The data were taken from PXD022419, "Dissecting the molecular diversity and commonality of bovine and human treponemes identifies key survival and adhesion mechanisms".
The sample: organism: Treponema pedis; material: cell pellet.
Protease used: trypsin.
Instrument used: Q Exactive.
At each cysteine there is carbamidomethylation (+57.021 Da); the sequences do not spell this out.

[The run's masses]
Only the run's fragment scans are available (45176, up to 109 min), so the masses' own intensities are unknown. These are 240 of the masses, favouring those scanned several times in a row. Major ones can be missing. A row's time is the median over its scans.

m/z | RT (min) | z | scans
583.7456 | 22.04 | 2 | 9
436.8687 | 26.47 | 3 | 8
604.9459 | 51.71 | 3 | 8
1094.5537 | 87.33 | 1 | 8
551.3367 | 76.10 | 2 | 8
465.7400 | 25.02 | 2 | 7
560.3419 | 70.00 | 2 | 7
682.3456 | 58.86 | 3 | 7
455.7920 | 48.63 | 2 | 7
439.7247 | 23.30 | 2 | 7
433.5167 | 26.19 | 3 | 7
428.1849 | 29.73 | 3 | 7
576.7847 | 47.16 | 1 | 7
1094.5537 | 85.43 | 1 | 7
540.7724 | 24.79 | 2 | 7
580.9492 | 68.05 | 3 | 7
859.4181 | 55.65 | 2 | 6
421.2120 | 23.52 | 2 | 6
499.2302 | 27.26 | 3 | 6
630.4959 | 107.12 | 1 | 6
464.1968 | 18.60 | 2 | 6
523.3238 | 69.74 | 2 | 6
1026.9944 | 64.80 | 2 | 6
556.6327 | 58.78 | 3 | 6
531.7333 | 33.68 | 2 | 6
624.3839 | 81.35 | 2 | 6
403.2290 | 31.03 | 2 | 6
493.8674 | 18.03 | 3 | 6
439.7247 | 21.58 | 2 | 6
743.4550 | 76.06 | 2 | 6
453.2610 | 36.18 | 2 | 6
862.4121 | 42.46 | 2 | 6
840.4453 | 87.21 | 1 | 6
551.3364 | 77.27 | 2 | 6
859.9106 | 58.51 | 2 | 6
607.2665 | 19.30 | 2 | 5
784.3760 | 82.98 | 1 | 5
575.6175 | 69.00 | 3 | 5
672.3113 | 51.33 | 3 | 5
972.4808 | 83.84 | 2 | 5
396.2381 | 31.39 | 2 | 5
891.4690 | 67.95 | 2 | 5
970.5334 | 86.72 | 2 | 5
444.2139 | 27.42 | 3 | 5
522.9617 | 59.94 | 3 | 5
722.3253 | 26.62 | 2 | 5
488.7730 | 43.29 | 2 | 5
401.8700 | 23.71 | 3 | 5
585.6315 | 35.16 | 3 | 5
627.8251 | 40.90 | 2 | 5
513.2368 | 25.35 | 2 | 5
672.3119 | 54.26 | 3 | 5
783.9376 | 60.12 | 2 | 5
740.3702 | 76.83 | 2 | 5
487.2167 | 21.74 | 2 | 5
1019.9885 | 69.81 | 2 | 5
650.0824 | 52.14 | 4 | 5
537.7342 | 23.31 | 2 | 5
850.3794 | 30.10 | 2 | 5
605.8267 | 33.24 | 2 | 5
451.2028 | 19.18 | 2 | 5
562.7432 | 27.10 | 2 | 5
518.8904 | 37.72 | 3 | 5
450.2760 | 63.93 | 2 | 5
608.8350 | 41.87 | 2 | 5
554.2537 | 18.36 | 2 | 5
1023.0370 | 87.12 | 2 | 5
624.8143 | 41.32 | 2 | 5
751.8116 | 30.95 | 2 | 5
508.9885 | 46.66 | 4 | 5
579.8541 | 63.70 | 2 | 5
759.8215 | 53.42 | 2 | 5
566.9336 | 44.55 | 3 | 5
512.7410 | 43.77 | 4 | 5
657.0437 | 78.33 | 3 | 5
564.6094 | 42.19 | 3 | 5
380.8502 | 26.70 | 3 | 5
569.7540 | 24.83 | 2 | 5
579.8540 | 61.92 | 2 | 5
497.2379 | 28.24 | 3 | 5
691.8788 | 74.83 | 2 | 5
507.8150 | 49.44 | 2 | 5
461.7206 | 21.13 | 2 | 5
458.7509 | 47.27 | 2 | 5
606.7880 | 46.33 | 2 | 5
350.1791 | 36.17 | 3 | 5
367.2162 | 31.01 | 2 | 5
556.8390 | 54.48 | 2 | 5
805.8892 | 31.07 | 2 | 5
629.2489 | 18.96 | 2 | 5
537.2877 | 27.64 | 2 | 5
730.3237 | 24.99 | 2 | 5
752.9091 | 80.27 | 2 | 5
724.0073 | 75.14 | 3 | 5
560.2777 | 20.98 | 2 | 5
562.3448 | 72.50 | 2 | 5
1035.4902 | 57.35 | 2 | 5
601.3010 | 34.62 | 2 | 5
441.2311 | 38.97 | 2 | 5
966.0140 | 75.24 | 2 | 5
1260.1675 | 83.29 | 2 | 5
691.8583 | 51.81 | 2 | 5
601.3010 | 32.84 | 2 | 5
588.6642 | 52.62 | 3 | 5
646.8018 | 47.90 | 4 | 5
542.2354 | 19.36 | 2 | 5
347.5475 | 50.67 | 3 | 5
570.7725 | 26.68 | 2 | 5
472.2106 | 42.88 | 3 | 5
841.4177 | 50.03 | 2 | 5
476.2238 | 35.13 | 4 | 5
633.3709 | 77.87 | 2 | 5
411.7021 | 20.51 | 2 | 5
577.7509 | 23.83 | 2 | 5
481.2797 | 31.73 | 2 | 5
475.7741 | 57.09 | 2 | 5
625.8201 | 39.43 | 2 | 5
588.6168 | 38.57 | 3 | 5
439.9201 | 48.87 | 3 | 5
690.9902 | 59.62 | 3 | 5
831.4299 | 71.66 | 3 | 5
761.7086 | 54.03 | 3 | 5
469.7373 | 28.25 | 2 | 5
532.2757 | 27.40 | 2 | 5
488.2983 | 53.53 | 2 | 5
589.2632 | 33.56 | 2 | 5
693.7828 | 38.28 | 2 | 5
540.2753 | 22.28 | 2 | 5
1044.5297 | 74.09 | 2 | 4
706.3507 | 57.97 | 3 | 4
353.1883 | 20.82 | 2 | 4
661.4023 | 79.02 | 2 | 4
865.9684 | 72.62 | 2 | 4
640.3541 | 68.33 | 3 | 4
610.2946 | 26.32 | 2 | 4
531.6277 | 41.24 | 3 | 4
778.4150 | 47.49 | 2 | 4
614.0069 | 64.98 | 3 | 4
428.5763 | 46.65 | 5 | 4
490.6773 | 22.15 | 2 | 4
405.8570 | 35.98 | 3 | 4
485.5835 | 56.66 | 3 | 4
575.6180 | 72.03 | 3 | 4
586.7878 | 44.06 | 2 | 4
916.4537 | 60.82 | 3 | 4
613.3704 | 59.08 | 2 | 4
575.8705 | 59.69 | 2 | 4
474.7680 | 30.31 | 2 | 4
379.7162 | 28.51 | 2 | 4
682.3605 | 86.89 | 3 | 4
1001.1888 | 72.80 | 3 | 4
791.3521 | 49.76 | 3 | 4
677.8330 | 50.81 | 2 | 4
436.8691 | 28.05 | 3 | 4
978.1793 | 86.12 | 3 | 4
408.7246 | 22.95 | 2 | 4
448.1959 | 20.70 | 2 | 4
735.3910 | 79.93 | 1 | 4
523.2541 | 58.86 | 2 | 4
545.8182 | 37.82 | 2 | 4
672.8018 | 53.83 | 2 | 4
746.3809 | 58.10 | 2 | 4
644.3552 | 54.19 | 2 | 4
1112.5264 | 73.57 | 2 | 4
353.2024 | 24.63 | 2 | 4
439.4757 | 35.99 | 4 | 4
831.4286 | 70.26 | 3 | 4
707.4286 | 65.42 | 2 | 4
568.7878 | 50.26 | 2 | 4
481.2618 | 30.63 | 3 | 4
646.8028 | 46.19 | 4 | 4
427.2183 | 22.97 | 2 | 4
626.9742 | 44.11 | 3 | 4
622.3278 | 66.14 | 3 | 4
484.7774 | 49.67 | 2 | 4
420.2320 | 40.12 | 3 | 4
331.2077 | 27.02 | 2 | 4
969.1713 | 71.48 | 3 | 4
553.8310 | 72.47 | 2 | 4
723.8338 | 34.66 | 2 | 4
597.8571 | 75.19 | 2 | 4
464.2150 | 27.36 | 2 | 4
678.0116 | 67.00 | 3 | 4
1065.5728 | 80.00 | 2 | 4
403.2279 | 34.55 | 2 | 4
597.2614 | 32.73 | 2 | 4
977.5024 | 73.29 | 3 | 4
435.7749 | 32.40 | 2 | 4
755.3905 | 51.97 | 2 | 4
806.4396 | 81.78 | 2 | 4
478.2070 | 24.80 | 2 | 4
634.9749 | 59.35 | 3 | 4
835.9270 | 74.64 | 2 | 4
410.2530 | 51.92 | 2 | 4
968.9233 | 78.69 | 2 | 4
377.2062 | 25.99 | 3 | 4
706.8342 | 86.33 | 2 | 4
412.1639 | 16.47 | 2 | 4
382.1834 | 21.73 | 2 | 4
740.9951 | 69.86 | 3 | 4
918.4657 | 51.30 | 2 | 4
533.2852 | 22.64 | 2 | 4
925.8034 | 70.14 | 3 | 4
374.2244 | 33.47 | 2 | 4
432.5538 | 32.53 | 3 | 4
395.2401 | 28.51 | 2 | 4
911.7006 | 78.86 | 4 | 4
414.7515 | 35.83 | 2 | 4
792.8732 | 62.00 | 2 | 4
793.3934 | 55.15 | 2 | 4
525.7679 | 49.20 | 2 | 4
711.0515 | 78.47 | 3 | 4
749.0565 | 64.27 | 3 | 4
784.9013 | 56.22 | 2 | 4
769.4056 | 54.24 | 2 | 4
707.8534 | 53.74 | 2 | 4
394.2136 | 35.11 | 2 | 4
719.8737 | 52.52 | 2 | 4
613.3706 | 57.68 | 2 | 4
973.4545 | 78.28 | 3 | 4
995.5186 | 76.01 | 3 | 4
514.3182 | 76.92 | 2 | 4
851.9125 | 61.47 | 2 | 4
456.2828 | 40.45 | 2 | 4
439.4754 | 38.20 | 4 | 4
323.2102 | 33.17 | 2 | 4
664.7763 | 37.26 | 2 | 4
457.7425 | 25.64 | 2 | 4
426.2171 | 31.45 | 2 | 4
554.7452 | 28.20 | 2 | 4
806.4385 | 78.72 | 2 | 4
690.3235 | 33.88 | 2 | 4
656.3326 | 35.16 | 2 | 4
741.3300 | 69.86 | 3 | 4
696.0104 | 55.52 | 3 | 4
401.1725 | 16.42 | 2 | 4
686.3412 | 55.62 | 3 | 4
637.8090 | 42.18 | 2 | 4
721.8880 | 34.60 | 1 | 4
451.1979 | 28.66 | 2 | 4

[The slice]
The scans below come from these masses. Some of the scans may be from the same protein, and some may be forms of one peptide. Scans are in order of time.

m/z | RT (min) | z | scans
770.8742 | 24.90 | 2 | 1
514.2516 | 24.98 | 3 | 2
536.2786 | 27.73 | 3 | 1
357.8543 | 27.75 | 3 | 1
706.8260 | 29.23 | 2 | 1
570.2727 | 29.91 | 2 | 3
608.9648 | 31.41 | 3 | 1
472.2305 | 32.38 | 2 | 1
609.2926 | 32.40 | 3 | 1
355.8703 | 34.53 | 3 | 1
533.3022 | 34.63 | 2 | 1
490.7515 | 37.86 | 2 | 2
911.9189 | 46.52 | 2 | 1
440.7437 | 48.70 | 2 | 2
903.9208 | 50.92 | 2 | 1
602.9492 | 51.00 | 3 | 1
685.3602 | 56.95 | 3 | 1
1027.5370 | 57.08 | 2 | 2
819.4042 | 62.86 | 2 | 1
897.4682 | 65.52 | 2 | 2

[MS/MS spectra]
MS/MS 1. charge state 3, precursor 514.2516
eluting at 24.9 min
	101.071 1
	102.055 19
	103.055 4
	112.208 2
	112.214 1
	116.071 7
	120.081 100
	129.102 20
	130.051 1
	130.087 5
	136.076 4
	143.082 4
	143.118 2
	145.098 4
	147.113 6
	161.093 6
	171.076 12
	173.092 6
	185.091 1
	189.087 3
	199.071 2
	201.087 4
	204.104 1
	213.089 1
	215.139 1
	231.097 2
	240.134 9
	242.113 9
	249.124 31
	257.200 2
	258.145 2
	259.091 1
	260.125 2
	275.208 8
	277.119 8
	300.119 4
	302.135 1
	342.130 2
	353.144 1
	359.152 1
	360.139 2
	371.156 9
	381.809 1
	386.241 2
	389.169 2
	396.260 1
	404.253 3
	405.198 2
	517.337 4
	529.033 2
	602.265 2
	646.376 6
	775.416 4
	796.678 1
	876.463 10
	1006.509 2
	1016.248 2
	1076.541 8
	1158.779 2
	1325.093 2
First choice: FESTAETEEIEKK [99%]
From: Glutathione peroxidase (TPE_0857, S5ZYX8, Treponema pedis)
Assigned peaks: imm. F at 120.081, a2 at 249.124, y1-H2O at 129.102, imm. E at 102.055, internal ST-H2O at 171.076, y7 at 876.463, internal STA-H2O at 242.113, internal EK-H2O at 240.134, b2 at 277.119, y2 at 275.208, y9 at 1076.541, internal TA at 173.092, y5 at 646.376, y1 at 147.113, internal ST-CO at 161.093, y1-NH3 at 130.087, internal TA-CO at 145.098, y4 at 517.337, internal AE at 201.087, y6 at 775.416, internal ST at 189.087, y3 at 404.253, internal EK at 258.145, internal ET at 231.097, internal ETE at 360.139, y3-H2O at 386.241, internal ESTA at 389.169, y2-H2O at 257.200, internal ETE-H2O at 342.130, internal STA at 260.125, internal TAE at 302.135, internal ET-H2O at 213.089, internal EE at 259.091

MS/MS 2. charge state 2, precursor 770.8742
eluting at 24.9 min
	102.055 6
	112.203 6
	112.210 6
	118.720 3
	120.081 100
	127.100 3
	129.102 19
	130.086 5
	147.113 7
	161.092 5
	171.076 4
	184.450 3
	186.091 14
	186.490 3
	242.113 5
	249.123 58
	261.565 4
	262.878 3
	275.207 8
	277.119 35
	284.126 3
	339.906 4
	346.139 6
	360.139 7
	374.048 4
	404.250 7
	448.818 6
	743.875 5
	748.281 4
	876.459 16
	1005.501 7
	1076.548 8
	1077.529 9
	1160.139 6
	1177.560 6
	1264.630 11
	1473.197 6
The same neutral mass as scan 1, in a different charge state and at about the same time. The peaks in common include scan 1's b2, y1, y2, y3, y7 and y9.
First choice: FESTAETEEIEKK [99%]
From: Glutathione peroxidase (TPE_0857, S5ZYX8, Treponema pedis)
Assigned peaks: imm. F at 120.081, a2 at 249.123, b2 at 277.119, y1-H2O at 129.102, y7 at 876.459, y11 at 1264.630, y9 at 1076.548, y2 at 275.207, y3 at 404.250, y1 at 147.113, internal ETE at 360.139, y8 at 1005.501, imm. E at 102.055, b3-H2O at 346.139, y1-NH3 at 130.086

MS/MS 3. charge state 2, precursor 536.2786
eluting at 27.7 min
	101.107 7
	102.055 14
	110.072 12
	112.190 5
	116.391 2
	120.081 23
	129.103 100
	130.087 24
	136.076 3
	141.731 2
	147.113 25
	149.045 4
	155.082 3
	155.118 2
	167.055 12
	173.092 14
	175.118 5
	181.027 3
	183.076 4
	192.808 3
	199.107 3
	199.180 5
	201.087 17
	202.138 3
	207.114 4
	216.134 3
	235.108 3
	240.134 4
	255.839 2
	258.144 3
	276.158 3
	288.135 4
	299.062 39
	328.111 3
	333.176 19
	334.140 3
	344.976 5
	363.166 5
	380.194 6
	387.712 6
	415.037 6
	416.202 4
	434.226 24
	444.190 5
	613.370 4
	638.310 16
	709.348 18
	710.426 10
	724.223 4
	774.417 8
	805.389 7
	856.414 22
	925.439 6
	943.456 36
First choice: KSFAGFTGEK [99%]
From: Glutathione peroxidase (TPE_0857, S5ZYX8, Treponema pedis)
Assigned peaks: y1-H2O at 129.103, y9 at 943.456, y1 at 147.113, y4 at 434.226, y1-NH3 at 130.087, imm. F at 120.081, y8 at 856.414, y3 at 333.176, y7 at 709.348, y6 at 638.310, imm. E at 102.055, a1 at 101.107, b9 at 925.439, internal SFAG at 363.166, internal SF-CO at 207.114, y2-H2O at 258.144, y2 at 276.158, b2 at 216.134, internal SF at 235.108, b2-NH3 at 199.107

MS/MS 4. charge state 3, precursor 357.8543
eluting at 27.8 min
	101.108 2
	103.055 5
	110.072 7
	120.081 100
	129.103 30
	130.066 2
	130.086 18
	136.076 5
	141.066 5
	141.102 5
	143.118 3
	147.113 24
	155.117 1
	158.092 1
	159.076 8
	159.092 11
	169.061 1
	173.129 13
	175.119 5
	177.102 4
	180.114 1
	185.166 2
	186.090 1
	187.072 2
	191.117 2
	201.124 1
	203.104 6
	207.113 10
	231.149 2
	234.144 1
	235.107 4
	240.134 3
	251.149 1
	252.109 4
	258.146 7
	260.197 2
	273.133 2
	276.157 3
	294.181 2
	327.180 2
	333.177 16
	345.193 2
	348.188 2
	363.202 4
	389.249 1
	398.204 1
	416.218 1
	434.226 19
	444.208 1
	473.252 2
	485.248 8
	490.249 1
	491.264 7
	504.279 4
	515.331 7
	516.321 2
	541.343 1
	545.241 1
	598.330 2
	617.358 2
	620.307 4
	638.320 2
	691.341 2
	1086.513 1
The same neutral mass as scan 3, in a different charge state and at about the same time. Shared peaks include scan 3's y1, y2, y3 and y4.
First choice: KSFAGFTGEK [99%]
From: Glutathione peroxidase (TPE_0857, S5ZYX8, Treponema pedis)
Assigned peaks: imm. F at 120.081, y1-H2O at 129.103, y1 at 147.113, y4 at 434.226, y1-NH3 at 130.086, y3 at 333.177, internal SF-CO at 207.113, internal TG at 159.076, b5 at 491.264, y2-H2O at 258.146, internal TG-H2O at 141.066, internal SF at 235.107, b3 at 363.202, y2 at 276.157, y7-H2O at 691.341, b5-H2O at 473.252, b6 at 638.320, internal GE at 187.072, b3-H2O at 345.193, a1 at 101.108, y2-NH3^2 at 130.066, y4-H2O at 416.218, internal GE-H2O at 169.061

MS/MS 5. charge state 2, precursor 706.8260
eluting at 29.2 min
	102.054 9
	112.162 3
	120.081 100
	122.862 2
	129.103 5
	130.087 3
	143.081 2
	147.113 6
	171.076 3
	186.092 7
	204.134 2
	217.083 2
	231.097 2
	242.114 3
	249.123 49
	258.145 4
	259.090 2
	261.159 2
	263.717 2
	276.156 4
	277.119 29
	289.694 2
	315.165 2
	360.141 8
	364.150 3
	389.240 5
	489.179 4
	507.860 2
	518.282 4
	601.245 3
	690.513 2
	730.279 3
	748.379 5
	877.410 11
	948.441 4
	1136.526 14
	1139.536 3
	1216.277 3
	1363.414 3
Against scan 1, the neutral mass is about 128.10 Da lighter. Shared peaks include scan 1's b2 and y1. Shifted by that mass: that scan's y3 to 276.156 (y2 here), y4 to 389.240 (y3 here), y5 to 518.282 (y4 here), y7 to 748.379 (y6 here), y9 to 948.441 (y8 here).
First choice: FESTAETEEIEK [99%]
From: Glutathione peroxidase (TPE_0857, S5ZYX8, Treponema pedis)
Assigned peaks: imm. F at 120.081, a2 at 249.123, b2 at 277.119, y10 at 1136.526, y7 at 877.410, imm. E at 102.054, internal ETE at 360.141, y1 at 147.113, y1-H2O at 129.103, y6 at 748.379, y3 at 389.240, y4 at 518.282, y8 at 948.441, y2-H2O at 258.145, y2 at 276.156, y1-NH3 at 130.087, b3 at 364.150, internal EE at 259.090, internal ET at 231.097, internal ES at 217.083

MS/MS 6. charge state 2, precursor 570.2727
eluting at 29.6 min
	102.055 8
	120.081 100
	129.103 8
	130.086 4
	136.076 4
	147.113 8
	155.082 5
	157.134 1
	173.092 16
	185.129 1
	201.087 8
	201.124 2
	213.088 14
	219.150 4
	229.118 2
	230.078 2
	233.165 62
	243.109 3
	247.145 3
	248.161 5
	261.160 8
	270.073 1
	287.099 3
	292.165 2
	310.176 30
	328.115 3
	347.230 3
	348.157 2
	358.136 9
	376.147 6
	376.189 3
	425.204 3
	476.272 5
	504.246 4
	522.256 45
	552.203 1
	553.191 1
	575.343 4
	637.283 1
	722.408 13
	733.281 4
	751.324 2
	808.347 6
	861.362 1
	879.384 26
First choice: FIAGNDPDYK [99%]
From: Glutathione peroxidase (TPE_0857, S5ZYX8, Treponema pedis)
Assigned peaks: imm. F at 120.081, a2 at 233.165, y4 at 522.256, y2 at 310.176, y8 at 879.384, internal DP at 213.088, internal AGND at 358.136, b2 at 261.160, y1-H2O at 129.103, y1 at 147.113, y7 at 808.347, imm. Y at 136.076, y1-NH3 at 130.086, y4-H2O at 504.246, internal DPD at 328.115, y3 at 425.204, internal GND at 287.099, internal AGN at 243.109, internal ND at 230.078, y2-H2O at 292.165, y6 at 751.324, y5 at 637.283, internal IA-CO at 157.134, internal IA at 185.129

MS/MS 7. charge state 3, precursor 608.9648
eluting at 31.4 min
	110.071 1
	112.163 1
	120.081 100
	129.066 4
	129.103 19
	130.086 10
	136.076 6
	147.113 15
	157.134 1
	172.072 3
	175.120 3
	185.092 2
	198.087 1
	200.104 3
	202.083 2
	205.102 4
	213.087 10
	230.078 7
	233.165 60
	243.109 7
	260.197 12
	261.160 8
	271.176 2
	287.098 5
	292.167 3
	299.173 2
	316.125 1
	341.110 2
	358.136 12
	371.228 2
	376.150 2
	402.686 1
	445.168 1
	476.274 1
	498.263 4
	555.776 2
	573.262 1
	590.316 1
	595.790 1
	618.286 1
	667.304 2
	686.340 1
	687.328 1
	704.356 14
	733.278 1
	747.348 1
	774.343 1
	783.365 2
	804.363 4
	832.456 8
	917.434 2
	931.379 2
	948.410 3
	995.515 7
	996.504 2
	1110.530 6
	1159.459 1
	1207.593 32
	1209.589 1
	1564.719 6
Compared with scan 6, this peptide measures about 685.34 Da heavier. The peaks in common include scan 6's b2 and y1. Shifted by that mass: that scan's y2 to 995.515 (y8 here), y4 to 1207.593 (y10 here), y8 to 1564.719 (y14 here).
First choice: FIAGNDPDYKNNSEIK [99%]
From: Glutathione peroxidase (TPE_0857, S5ZYX8, Treponema pedis)
Assigned peaks: imm. F at 120.081, a2 at 233.165, y10 at 1207.593, y1-H2O at 129.103, y1 at 147.113, y6 at 704.356, internal AGND at 358.136, y2 at 260.197, y1-NH3 at 130.086, internal DP at 213.087, b2 at 261.160, y7 at 832.456, internal AGN at 243.109, internal ND at 230.078, y8 at 995.515, imm. Y at 136.076, y14 at 1564.719, internal GND at 287.098, y8^2 at 498.263, internal AG at 129.066, internal GN at 172.072, internal YK at 292.167, y9^2 at 555.776, internal NS at 202.083, internal PDY at 376.150, internal DP-CO at 185.092, y3-H2O at 371.228, internal NNS at 316.125, y13^2 at 747.348, y6-H2O at 686.340, y5 at 590.316, b6 at 618.286, b14-H2O^2 at 774.343, internal NNSE at 445.168, y4 at 476.274, y10-NH3^2 at 595.790, y6-NH3 at 687.328

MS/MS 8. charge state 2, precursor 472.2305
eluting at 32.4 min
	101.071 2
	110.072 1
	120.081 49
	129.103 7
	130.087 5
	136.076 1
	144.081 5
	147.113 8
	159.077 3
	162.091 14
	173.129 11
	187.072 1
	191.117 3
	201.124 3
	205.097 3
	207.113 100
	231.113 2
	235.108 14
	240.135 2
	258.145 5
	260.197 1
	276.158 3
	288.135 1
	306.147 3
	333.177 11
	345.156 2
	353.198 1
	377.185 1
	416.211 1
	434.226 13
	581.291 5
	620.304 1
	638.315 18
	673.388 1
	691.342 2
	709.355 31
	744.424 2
Relative to scan 4, the neutral mass is about 128.09 Da lighter. The peaks in common include that scan's y1, y2, y3 and y4. Shifted by that mass: that scan's b3 to 235.108 (b2 here).
First choice: SFAGFTGEK [99%]
From: Glutathione peroxidase (TPE_0857, S5ZYX8, Treponema pedis)
Assigned peaks: a2 at 207.113, imm. F at 120.081, y7 at 709.355, y6 at 638.315, b2 at 235.108, y4 at 434.226, y3 at 333.177, y1 at 147.113, y1-H2O at 129.103, y1-NH3 at 130.087, y5 at 581.291, y2-H2O at 258.145, internal GF at 205.097, y2 at 276.158, b3 at 306.147, internal TG at 159.077, y7-H2O at 691.342, b4-H2O at 345.156, internal GE at 187.072, b3-H2O at 288.135, y6-H2O at 620.304, internal AGFT at 377.185, y4-H2O at 416.211

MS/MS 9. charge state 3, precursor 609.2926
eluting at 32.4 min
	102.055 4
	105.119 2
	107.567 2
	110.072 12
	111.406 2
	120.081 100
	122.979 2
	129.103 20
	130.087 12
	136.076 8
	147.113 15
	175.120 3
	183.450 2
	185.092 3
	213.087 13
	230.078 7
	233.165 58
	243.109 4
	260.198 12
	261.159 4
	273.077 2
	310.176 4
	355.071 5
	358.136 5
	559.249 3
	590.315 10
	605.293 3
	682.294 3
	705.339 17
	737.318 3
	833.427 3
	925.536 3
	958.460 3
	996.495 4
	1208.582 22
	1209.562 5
Relative to scan 7, this peptide measures about 0.98 Da heavier. The peaks in common include scan 7's b2, y1, y2 and y5. Moved by the same mass: scan 7's y6 to 705.339, y7 to 833.427, y8 to 996.495, y10 to 1208.582.
First choice: FIAGNDPDYKN[Deamidated]NSEIK [95%]
From: Glutathione peroxidase (TPE_0857, S5ZYX8, Treponema pedis)
Assigned peaks: imm. F at 120.081, a2 at 233.165, y10 at 1208.582, y1-H2O at 129.103, y6 at 705.339, y1 at 147.113, internal DP at 213.087, y1-NH3 at 130.087, y2 at 260.198, y5 at 590.315, imm. Y at 136.076, internal ND at 230.078, internal AGND at 358.136, y8 at 996.495, b2 at 261.159, internal AGN at 243.109, imm. E at 102.055, y7 at 833.427, internal DP-CO at 185.092

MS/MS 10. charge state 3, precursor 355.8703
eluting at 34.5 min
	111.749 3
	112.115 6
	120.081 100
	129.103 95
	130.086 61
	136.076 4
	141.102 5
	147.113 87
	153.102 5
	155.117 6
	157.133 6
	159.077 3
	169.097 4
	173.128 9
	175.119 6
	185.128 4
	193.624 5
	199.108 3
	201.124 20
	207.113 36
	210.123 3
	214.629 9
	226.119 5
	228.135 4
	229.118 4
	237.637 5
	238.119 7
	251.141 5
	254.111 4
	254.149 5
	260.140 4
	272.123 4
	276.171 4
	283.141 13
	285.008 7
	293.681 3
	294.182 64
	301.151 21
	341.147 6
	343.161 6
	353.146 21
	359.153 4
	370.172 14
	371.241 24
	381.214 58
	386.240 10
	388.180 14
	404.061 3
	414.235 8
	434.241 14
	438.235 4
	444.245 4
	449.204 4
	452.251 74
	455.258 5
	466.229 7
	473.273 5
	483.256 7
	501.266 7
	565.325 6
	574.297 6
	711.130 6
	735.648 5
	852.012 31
First choice: GKDLSLASFK [99%]
From: Glutathione peroxidase (TPE_0857, S5ZYX8, Treponema pedis)
Assigned peaks: imm. F at 120.081, y1-H2O at 129.103, y1 at 147.113, y4 at 452.251, y2 at 294.182, y1-NH3 at 130.086, y3 at 381.214, b3 at 301.151, internal LS at 201.124, y4-H2O at 434.241, b3-H2O at 283.141, a4 at 386.240, internal LS-CO at 173.128, b4 at 414.235, b5 at 501.266, b5-H2O at 483.256, internal LA-CO at 157.133, a5 at 473.273, internal LA at 185.128, b2-NH3 at 169.097, internal DL at 229.118, y2-H2O at 276.171, internal KDLS at 444.245, b4-NH3^2 at 199.108, internal AS at 159.077

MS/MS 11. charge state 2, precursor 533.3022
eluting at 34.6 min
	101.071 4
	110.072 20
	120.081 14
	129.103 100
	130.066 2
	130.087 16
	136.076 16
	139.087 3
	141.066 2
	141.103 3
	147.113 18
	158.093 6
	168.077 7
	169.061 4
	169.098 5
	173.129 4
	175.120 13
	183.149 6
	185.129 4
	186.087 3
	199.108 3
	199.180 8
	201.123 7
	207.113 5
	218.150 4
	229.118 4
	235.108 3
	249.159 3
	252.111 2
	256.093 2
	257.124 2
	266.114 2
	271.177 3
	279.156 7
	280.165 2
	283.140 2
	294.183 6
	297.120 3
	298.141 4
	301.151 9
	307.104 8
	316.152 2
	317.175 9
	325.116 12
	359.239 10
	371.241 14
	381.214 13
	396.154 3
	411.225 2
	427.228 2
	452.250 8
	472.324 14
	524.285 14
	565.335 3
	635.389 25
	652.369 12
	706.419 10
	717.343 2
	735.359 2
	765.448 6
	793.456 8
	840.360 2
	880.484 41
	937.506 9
Same neutral mass as scan 10, at another charge and at about the same time. The peaks in common include scan 10's b3, y1, y2, y3 and y4.
First choice: GKDLSLASFK [99%]
From: Glutathione peroxidase (TPE_0857, S5ZYX8, Treponema pedis)
Assigned peaks: y1-H2O at 129.103, y8 at 880.484, y1 at 147.113, y1-NH3 at 130.087, imm. F at 120.081, y3 at 381.214, y6 at 652.369, b3 at 301.151, y4 at 452.250, y2 at 294.183, y7 at 765.448, b2-NH3 at 169.098, internal DLS-H2O at 298.141, y5 at 565.335, internal DLS at 316.152, b3-H2O at 283.140
Apparently also in the isolation window: QGSSAYLALR [z=2] - y1 at 175.120, b2 at 186.087, y3 at 359.239, y4 at 472.324, y5 at 635.389, y7 at 793.456, y9 at 937.506

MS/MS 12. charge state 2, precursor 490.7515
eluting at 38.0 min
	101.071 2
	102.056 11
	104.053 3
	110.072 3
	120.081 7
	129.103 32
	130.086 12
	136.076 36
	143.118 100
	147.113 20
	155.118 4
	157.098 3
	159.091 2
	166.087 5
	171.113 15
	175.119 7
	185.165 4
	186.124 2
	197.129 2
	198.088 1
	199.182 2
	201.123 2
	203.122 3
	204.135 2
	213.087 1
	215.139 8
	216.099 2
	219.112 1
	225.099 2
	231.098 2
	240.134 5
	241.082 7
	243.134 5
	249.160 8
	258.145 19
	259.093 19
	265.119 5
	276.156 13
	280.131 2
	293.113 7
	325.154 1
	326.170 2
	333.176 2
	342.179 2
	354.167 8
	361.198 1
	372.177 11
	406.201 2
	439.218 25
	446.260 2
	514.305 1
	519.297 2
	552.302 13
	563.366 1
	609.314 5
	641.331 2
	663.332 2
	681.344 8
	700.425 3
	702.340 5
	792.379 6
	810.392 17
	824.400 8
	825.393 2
First choice: GLEELYEK [99%]
From: Glutathione peroxidase (TPE_0857, S5ZYX8, Treponema pedis)
Assigned peaks: a2 at 143.118, imm. Y at 136.076, y1-H2O at 129.103, y3 at 439.218, y1 at 147.113, y2-H2O at 258.145, internal EE at 259.093, y6 at 810.392, b2 at 171.113, y4 at 552.302, y2 at 276.156, y1-NH3 at 130.086, internal LEE at 372.177, imm. E at 102.056, internal LEE-H2O at 354.167, internal LE-CO at 215.139, y5 at 681.344, internal EE-H2O at 241.082, internal YE at 293.113, y6-H2O at 792.379, internal LE at 243.134, internal YE-CO at 265.119, y5-H2O at 663.332, internal EE-CO at 231.098

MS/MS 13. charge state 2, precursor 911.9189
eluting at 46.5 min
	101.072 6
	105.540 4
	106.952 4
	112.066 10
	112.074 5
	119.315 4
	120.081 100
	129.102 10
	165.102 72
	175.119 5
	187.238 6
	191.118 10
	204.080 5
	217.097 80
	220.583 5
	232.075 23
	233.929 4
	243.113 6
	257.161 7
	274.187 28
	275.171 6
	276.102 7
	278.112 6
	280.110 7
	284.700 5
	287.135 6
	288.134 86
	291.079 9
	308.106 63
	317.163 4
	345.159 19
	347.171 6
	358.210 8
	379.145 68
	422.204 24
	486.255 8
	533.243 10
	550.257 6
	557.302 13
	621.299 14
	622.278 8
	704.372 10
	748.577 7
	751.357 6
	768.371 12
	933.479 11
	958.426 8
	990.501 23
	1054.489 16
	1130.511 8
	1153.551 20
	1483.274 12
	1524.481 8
First choice: FCALNYGTQFAQM[Oxidation]QK [99%]
From: Glutathione peroxidase (TPE_0857, S5ZYX8, Treponema pedis)
Assigned peaks: imm. F at 120.081, b3 at 379.145, b2 at 308.106, y3 at 422.204, y9-CH4SO at 990.501, internal CAL at 345.159, y9 at 1054.489, y5 at 621.299, y5-CH4SO at 557.302, y6 at 768.371, y8-CH4SO at 933.479, y1-H2O at 129.102, y4-NH3 at 533.243, y6-CH4SO at 704.372, y3-CH4SO at 358.210, a2 at 280.110, y2-H2O at 257.161, y4 at 550.257, y2 at 275.171, y6-NH3 at 751.357, internal GTQ at 287.135, internal QFA at 347.171, imm. Q at 101.072

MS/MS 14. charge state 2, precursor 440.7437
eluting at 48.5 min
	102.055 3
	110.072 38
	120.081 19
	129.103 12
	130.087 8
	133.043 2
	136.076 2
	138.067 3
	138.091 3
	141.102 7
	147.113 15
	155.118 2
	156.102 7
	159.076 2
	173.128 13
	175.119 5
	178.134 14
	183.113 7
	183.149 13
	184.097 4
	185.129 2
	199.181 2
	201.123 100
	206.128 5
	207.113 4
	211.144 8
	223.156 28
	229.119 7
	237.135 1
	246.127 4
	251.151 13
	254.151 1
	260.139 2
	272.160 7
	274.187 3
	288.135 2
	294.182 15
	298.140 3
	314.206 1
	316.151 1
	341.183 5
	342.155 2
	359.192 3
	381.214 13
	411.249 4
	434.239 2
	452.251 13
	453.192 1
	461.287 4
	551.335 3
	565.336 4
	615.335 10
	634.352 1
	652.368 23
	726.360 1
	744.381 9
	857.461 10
Against scan 10, the neutral mass is about 185.12 Da lighter. The peaks in common include that scan's y1, y2, y3 and y4. Moved by the same mass: scan 10's b4 to 229.119 (b2 here), b5 to 316.151 (b3 here).
First choice: DLSLASFK [99%]
From: Glutathione peroxidase (TPE_0857, S5ZYX8, Treponema pedis)
Assigned peaks: a2 at 201.123, y6 at 652.368, imm. F at 120.081, y2 at 294.182, y1 at 147.113, y4 at 452.251, y3 at 381.214, y1-H2O at 129.103, y1-NH3 at 130.087, b2 at 229.119, internal SLA at 272.160, y5 at 565.336, internal SLAS at 359.192, b3-H2O at 298.140, y4-H2O at 434.239, internal AS at 159.076, internal LA at 185.129, y6-H2O at 634.352, b3 at 316.151, internal SLA-H2O at 254.151, internal LSL at 314.206
Apparently also in the isolation window: HIPLIEGFHVR [z=3] - y1 at 175.119, b2 at 251.151, y2 at 274.187, y3 at 411.249, b4 at 461.287, y5 at 615.335, y6 at 744.381, y7 at 857.461

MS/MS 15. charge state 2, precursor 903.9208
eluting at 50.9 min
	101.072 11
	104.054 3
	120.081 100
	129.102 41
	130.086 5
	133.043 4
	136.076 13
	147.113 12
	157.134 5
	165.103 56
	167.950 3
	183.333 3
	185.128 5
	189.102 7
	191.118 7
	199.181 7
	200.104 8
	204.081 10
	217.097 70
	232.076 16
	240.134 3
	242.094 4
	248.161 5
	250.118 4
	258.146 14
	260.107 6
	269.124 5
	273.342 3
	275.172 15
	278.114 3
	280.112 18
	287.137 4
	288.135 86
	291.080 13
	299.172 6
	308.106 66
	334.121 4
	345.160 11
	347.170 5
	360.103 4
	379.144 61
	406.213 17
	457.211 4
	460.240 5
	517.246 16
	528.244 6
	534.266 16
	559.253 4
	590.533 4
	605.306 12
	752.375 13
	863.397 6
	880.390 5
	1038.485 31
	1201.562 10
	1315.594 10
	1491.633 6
Against scan 13, the neutral mass is about 16.00 Da lighter. Shared peaks include scan 13's b2, b3 and y2. Shifted by that mass: scan 13's y3 to 406.213, y4 to 534.266, y5 to 605.306, y6 to 752.375, y9 to 1038.485.
First choice: FCALNYGTQFAQMQK [99%]
From: Glutathione peroxidase (TPE_0857, S5ZYX8, Treponema pedis)
Assigned peaks: imm. F at 120.081, b2 at 308.106, b3 at 379.144, y1-H2O at 129.102, y9 at 1038.485, a2 at 280.112, y3 at 406.213, internal CA at 232.076, y4 at 534.266, y4-NH3 at 517.246, y2 at 275.172, y2-NH3 at 258.146, y6 at 752.375, imm. Y at 136.076, y1 at 147.113, y5 at 605.306, imm. Q at 101.072, internal CAL at 345.160, y10 at 1201.562, y11 at 1315.594, internal CA-CO at 204.081, internal AQ at 200.104, internal QM at 260.107, y7-NH3 at 863.397, internal ALN at 299.172, internal AL-CO at 157.134, y1-NH3 at 130.086, internal AL at 185.128, internal QFA at 347.170, imm. C(cam) at 133.043, internal NY-CO at 250.118, imm. M at 104.054, internal NY at 278.114

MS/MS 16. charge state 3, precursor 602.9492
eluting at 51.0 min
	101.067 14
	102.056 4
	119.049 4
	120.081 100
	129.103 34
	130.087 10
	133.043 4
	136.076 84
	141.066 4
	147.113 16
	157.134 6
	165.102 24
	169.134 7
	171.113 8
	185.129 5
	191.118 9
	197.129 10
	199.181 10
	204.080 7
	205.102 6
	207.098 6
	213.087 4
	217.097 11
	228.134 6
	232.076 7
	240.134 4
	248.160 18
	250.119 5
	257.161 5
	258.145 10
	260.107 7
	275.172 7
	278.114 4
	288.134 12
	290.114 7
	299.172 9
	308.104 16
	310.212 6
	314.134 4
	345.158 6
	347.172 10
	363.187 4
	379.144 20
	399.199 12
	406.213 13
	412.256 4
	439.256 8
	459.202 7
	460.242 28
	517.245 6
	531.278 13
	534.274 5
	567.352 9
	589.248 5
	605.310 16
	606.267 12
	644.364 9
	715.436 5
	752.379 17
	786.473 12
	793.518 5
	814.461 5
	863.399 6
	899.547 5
The same neutral mass as scan 15, in a different charge state and at about the same time. The peaks in common include scan 15's b2, b3, y1, y2, y3, y4, y5 and y6.
First choice: FCALNYGTQFAQMQK [99%]
From: Glutathione peroxidase (TPE_0857, S5ZYX8, Treponema pedis)
Assigned peaks: imm. F at 120.081, imm. Y at 136.076, y1-H2O at 129.103, b3 at 379.144, y6 at 752.379, y5 at 605.310, b2 at 308.104, y1 at 147.113, y3 at 406.213, b5 at 606.267, y2-NH3 at 258.145, y1-NH3 at 130.087, internal QFA at 347.172, internal ALN at 299.172, internal CALN at 459.202, y2 at 275.172, internal CA-CO at 204.080, internal QM at 260.107, internal CA at 232.076, internal CAL at 345.158, internal AL-CO at 157.134, internal LN at 228.134, y7-NH3 at 863.399, y4-NH3 at 517.245, internal AL at 185.129, y2-H2O at 257.161, internal NY-CO at 250.119, b5-NH3 at 589.248, y4 at 534.274, imm. C(cam) at 133.043, internal NY at 278.114
Apparently also in the isolation window: IIKPVLEPTGLLAPDTK [z=3] - y2 at 248.160, y3 at 363.187, y4 at 460.242, y5 at 531.278, y6 at 644.364, b7 at 793.518

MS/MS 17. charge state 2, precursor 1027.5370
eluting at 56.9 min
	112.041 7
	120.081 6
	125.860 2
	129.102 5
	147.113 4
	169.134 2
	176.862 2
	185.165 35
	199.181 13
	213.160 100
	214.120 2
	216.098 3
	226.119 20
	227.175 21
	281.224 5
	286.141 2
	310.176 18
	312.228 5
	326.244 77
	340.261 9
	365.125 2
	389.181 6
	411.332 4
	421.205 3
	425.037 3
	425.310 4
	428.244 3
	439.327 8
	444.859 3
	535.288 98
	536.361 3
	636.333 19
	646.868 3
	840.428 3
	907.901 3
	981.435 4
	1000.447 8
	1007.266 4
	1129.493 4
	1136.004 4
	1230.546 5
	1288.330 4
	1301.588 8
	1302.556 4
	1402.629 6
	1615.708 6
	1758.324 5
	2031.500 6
First choice: VLLIVNTATECGFTPQYK [99%]
From: Glutathione peroxidase (TPE_0857, S5ZYX8, Treponema pedis)
Assigned peaks: b2 at 213.160, y4 at 535.288, b3 at 326.244, a2 at 185.165, internal LL at 227.175, internal PQ at 226.119, y5 at 636.333, y2 at 310.176, internal LL-CO at 199.181, internal LLI at 340.261, b4 at 439.327, y11 at 1301.588, y8 at 1000.447, imm. F at 120.081, internal PQY at 389.181, y12 at 1402.629, y1-H2O at 129.102, y10 at 1230.546, a4 at 411.332, y1 at 147.113, y9 at 1129.493, y7 at 840.428, internal NT at 216.098, y3-NH3 at 421.205, internal CGF at 365.125, internal VN at 214.120

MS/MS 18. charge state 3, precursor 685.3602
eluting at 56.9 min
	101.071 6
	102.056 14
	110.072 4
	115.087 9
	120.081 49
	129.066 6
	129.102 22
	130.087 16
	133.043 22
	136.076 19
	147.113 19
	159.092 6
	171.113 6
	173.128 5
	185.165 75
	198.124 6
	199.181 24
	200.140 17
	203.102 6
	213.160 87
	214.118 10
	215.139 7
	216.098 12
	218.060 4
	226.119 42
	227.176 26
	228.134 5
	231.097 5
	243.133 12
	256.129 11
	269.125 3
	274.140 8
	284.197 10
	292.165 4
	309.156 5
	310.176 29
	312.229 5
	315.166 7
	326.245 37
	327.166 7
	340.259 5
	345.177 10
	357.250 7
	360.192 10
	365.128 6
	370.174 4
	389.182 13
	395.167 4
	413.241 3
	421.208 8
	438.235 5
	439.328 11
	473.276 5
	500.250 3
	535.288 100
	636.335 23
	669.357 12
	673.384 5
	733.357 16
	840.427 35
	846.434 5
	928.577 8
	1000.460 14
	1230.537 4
Same neutral mass as scan 17, at another charge and at about the same time. The peaks in common include scan 17's b4, y1, y2, y4, y5, y7, y8 and y10.
First choice: VLLIVNTATECGFTPQYK [99%]
From: Glutathione peroxidase (TPE_0857, S5ZYX8, Treponema pedis)
Assigned peaks: y4 at 535.288, b2 at 213.160, a2 at 185.165, imm. F at 120.081, internal PQ at 226.119, b3 at 326.245, y7 at 840.427, y2 at 310.176, internal LL at 227.176, internal LL-CO at 199.181, y5 at 636.335, imm. C(cam) at 133.043, y1-H2O at 129.102, y1 at 147.113, imm. Y at 136.076, y1-NH3 at 130.087, y8 at 1000.460, imm. E at 102.056, internal PQY at 389.182, internal NT at 216.098, internal TAT-H2O at 256.129, b4 at 439.328, internal VN at 214.118, internal TAT at 274.140, y3-NH3 at 421.208, internal VNT at 315.166, internal TPQ at 327.166, imm. Q at 101.071, internal TE-CO at 203.102, internal PQ-CO at 198.124, internal CGF at 365.128, y3 at 438.235, internal TE at 231.097, internal TPQ-H2O at 309.156, internal LLI at 340.259, y2-H2O at 292.165, internal CG at 218.060, y10 at 1230.537

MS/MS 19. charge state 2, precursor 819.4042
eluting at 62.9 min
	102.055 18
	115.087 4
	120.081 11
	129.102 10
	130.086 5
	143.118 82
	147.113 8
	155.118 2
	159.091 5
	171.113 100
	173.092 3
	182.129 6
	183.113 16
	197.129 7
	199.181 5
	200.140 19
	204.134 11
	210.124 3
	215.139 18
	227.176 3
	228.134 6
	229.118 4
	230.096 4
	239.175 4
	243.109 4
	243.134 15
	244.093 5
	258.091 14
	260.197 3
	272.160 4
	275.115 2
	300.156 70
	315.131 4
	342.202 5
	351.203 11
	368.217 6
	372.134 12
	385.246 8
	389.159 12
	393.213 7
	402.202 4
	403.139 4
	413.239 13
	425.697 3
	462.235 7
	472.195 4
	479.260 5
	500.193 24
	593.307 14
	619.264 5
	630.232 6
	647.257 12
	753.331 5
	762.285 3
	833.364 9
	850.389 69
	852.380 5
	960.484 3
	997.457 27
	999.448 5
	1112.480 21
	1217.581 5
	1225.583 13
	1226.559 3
First choice: GLEILDFPCNQFGK [99%]
From: Glutathione peroxidase (TPE_0857, S5ZYX8, Treponema pedis)
Assigned peaks: b2 at 171.113, a2 at 143.118, b3 at 300.156, y7 at 850.389, y8 at 997.457, internal PCNQ at 500.193, y9 at 1112.480, imm. E at 102.055, internal LE-CO at 215.139, internal LE at 243.134, y5 at 593.307, internal PC at 258.091, b4 at 413.239, internal PCNQF at 647.257, internal PCN at 372.134, imm. F at 120.081, y3 at 351.203, y2 at 204.134, y1-H2O at 129.102, y7-NH3 at 833.364, a4 at 385.246, y1 at 147.113, y4-NH3 at 462.235, y6 at 753.331, internal IL-CO at 199.181, y4 at 479.260, y1-NH3 at 130.086, internal ILD at 342.202, internal NQ at 243.109, internal LD at 229.118, internal PC-CO at 230.096, internal CNQ at 403.139, a3 at 272.160, y7^2 at 425.697, internal IL at 227.176

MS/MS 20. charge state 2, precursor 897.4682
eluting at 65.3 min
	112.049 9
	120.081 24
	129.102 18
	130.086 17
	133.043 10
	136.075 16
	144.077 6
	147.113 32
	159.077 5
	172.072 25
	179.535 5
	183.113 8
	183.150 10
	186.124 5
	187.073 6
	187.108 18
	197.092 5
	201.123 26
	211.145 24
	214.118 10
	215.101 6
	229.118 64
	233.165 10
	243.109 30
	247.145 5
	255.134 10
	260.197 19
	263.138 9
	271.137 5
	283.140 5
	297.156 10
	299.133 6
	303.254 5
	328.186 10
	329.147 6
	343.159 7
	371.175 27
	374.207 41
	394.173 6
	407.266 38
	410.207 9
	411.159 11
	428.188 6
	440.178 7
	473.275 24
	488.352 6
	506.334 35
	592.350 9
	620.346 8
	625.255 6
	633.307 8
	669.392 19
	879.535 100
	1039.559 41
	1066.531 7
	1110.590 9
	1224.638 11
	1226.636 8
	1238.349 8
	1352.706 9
First choice: IDVNGANACPLYVFLK [99%]
From: Glutathione peroxidase (TPE_0857, S5ZYX8, Treponema pedis)
Assigned peaks: y7 at 879.535, b2 at 229.118, internal PLY at 374.207, y8 at 1039.559, y3 at 407.266, y4 at 506.334, y1 at 147.113, internal NGA at 243.109, internal CPL at 371.175, a2 at 201.123, internal NG at 172.072, internal PLYV at 473.275, internal PL at 211.145, imm. F at 120.081, y2 at 260.197, y5 at 669.392, internal DV-CO at 187.108, y1-H2O at 129.102, y1-NH3 at 130.086, imm. Y at 136.075, y10 at 1224.638, b3 at 328.186, imm. C(cam) at 133.043, internal PL-CO at 183.150, internal VN at 214.118, internal YV at 263.138, internal YVF at 410.207, y9 at 1110.590, y12 at 1352.706, internal PLYVF at 620.346, internal NG-CO at 144.077, internal DVN at 329.147, internal DV at 215.101, internal VF at 247.145, internal VN-CO at 186.124

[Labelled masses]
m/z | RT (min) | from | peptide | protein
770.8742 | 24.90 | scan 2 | FESTAETEEIEKK | Glutathione peroxidase (S5ZYX8)
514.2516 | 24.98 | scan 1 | FESTAETEEIEKK | Glutathione peroxidase (S5ZYX8)
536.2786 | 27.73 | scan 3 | KSFAGFTGEK | Glutathione peroxidase (S5ZYX8)
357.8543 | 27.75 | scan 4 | KSFAGFTGEK | Glutathione peroxidase (S5ZYX8)
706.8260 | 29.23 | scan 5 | FESTAETEEIEK | Glutathione peroxidase (S5ZYX8)
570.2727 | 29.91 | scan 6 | FIAGNDPDYK | Glutathione peroxidase (S5ZYX8)
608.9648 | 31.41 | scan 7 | FIAGNDPDYKNNSEIK | Glutathione peroxidase (S5ZYX8)
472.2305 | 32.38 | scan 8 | SFAGFTGEK | Glutathione peroxidase (S5ZYX8)
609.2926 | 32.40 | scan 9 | FIAGNDPDYKN[Deamidated]NSEIK | Glutathione peroxidase (S5ZYX8)
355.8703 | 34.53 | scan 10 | GKDLSLASFK | Glutathione peroxidase (S5ZYX8)
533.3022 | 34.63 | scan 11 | GKDLSLASFK | Glutathione peroxidase (S5ZYX8)
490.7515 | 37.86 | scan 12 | GLEELYEK | Glutathione peroxidase (S5ZYX8)
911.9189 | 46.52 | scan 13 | FCALNYGTQFAQM[Oxidation]QK | Glutathione peroxidase (S5ZYX8)
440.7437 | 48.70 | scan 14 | DLSLASFK | Glutathione peroxidase (S5ZYX8)
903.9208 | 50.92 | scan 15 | FCALNYGTQFAQMQK | Glutathione peroxidase (S5ZYX8)
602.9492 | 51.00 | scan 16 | FCALNYGTQFAQMQK | Glutathione peroxidase (S5ZYX8)
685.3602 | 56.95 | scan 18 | VLLIVNTATECGFTPQYK | Glutathione peroxidase (S5ZYX8)
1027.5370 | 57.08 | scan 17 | VLLIVNTATECGFTPQYK | Glutathione peroxidase (S5ZYX8)
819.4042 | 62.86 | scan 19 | GLEILDFPCNQFGK | Glutathione peroxidase (S5ZYX8)
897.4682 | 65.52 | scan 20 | IDVNGANACPLYVFLK | Glutathione peroxidase (S5ZYX8)

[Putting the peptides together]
- Scans 1, 2, 3, 4, 5, 6, 7, 8, 9, 10, 11, 12, 13, 14, 15, 16, 17, 18, 19 and 20: 13 peptides of Glutathione peroxidase (TPE_0857, S5ZYX8, Treponema pedis). These scans cover residues 13-22, 25-50, 55-68, 80-110, 113-122, 129-144 and 162-174 of its 179 residues.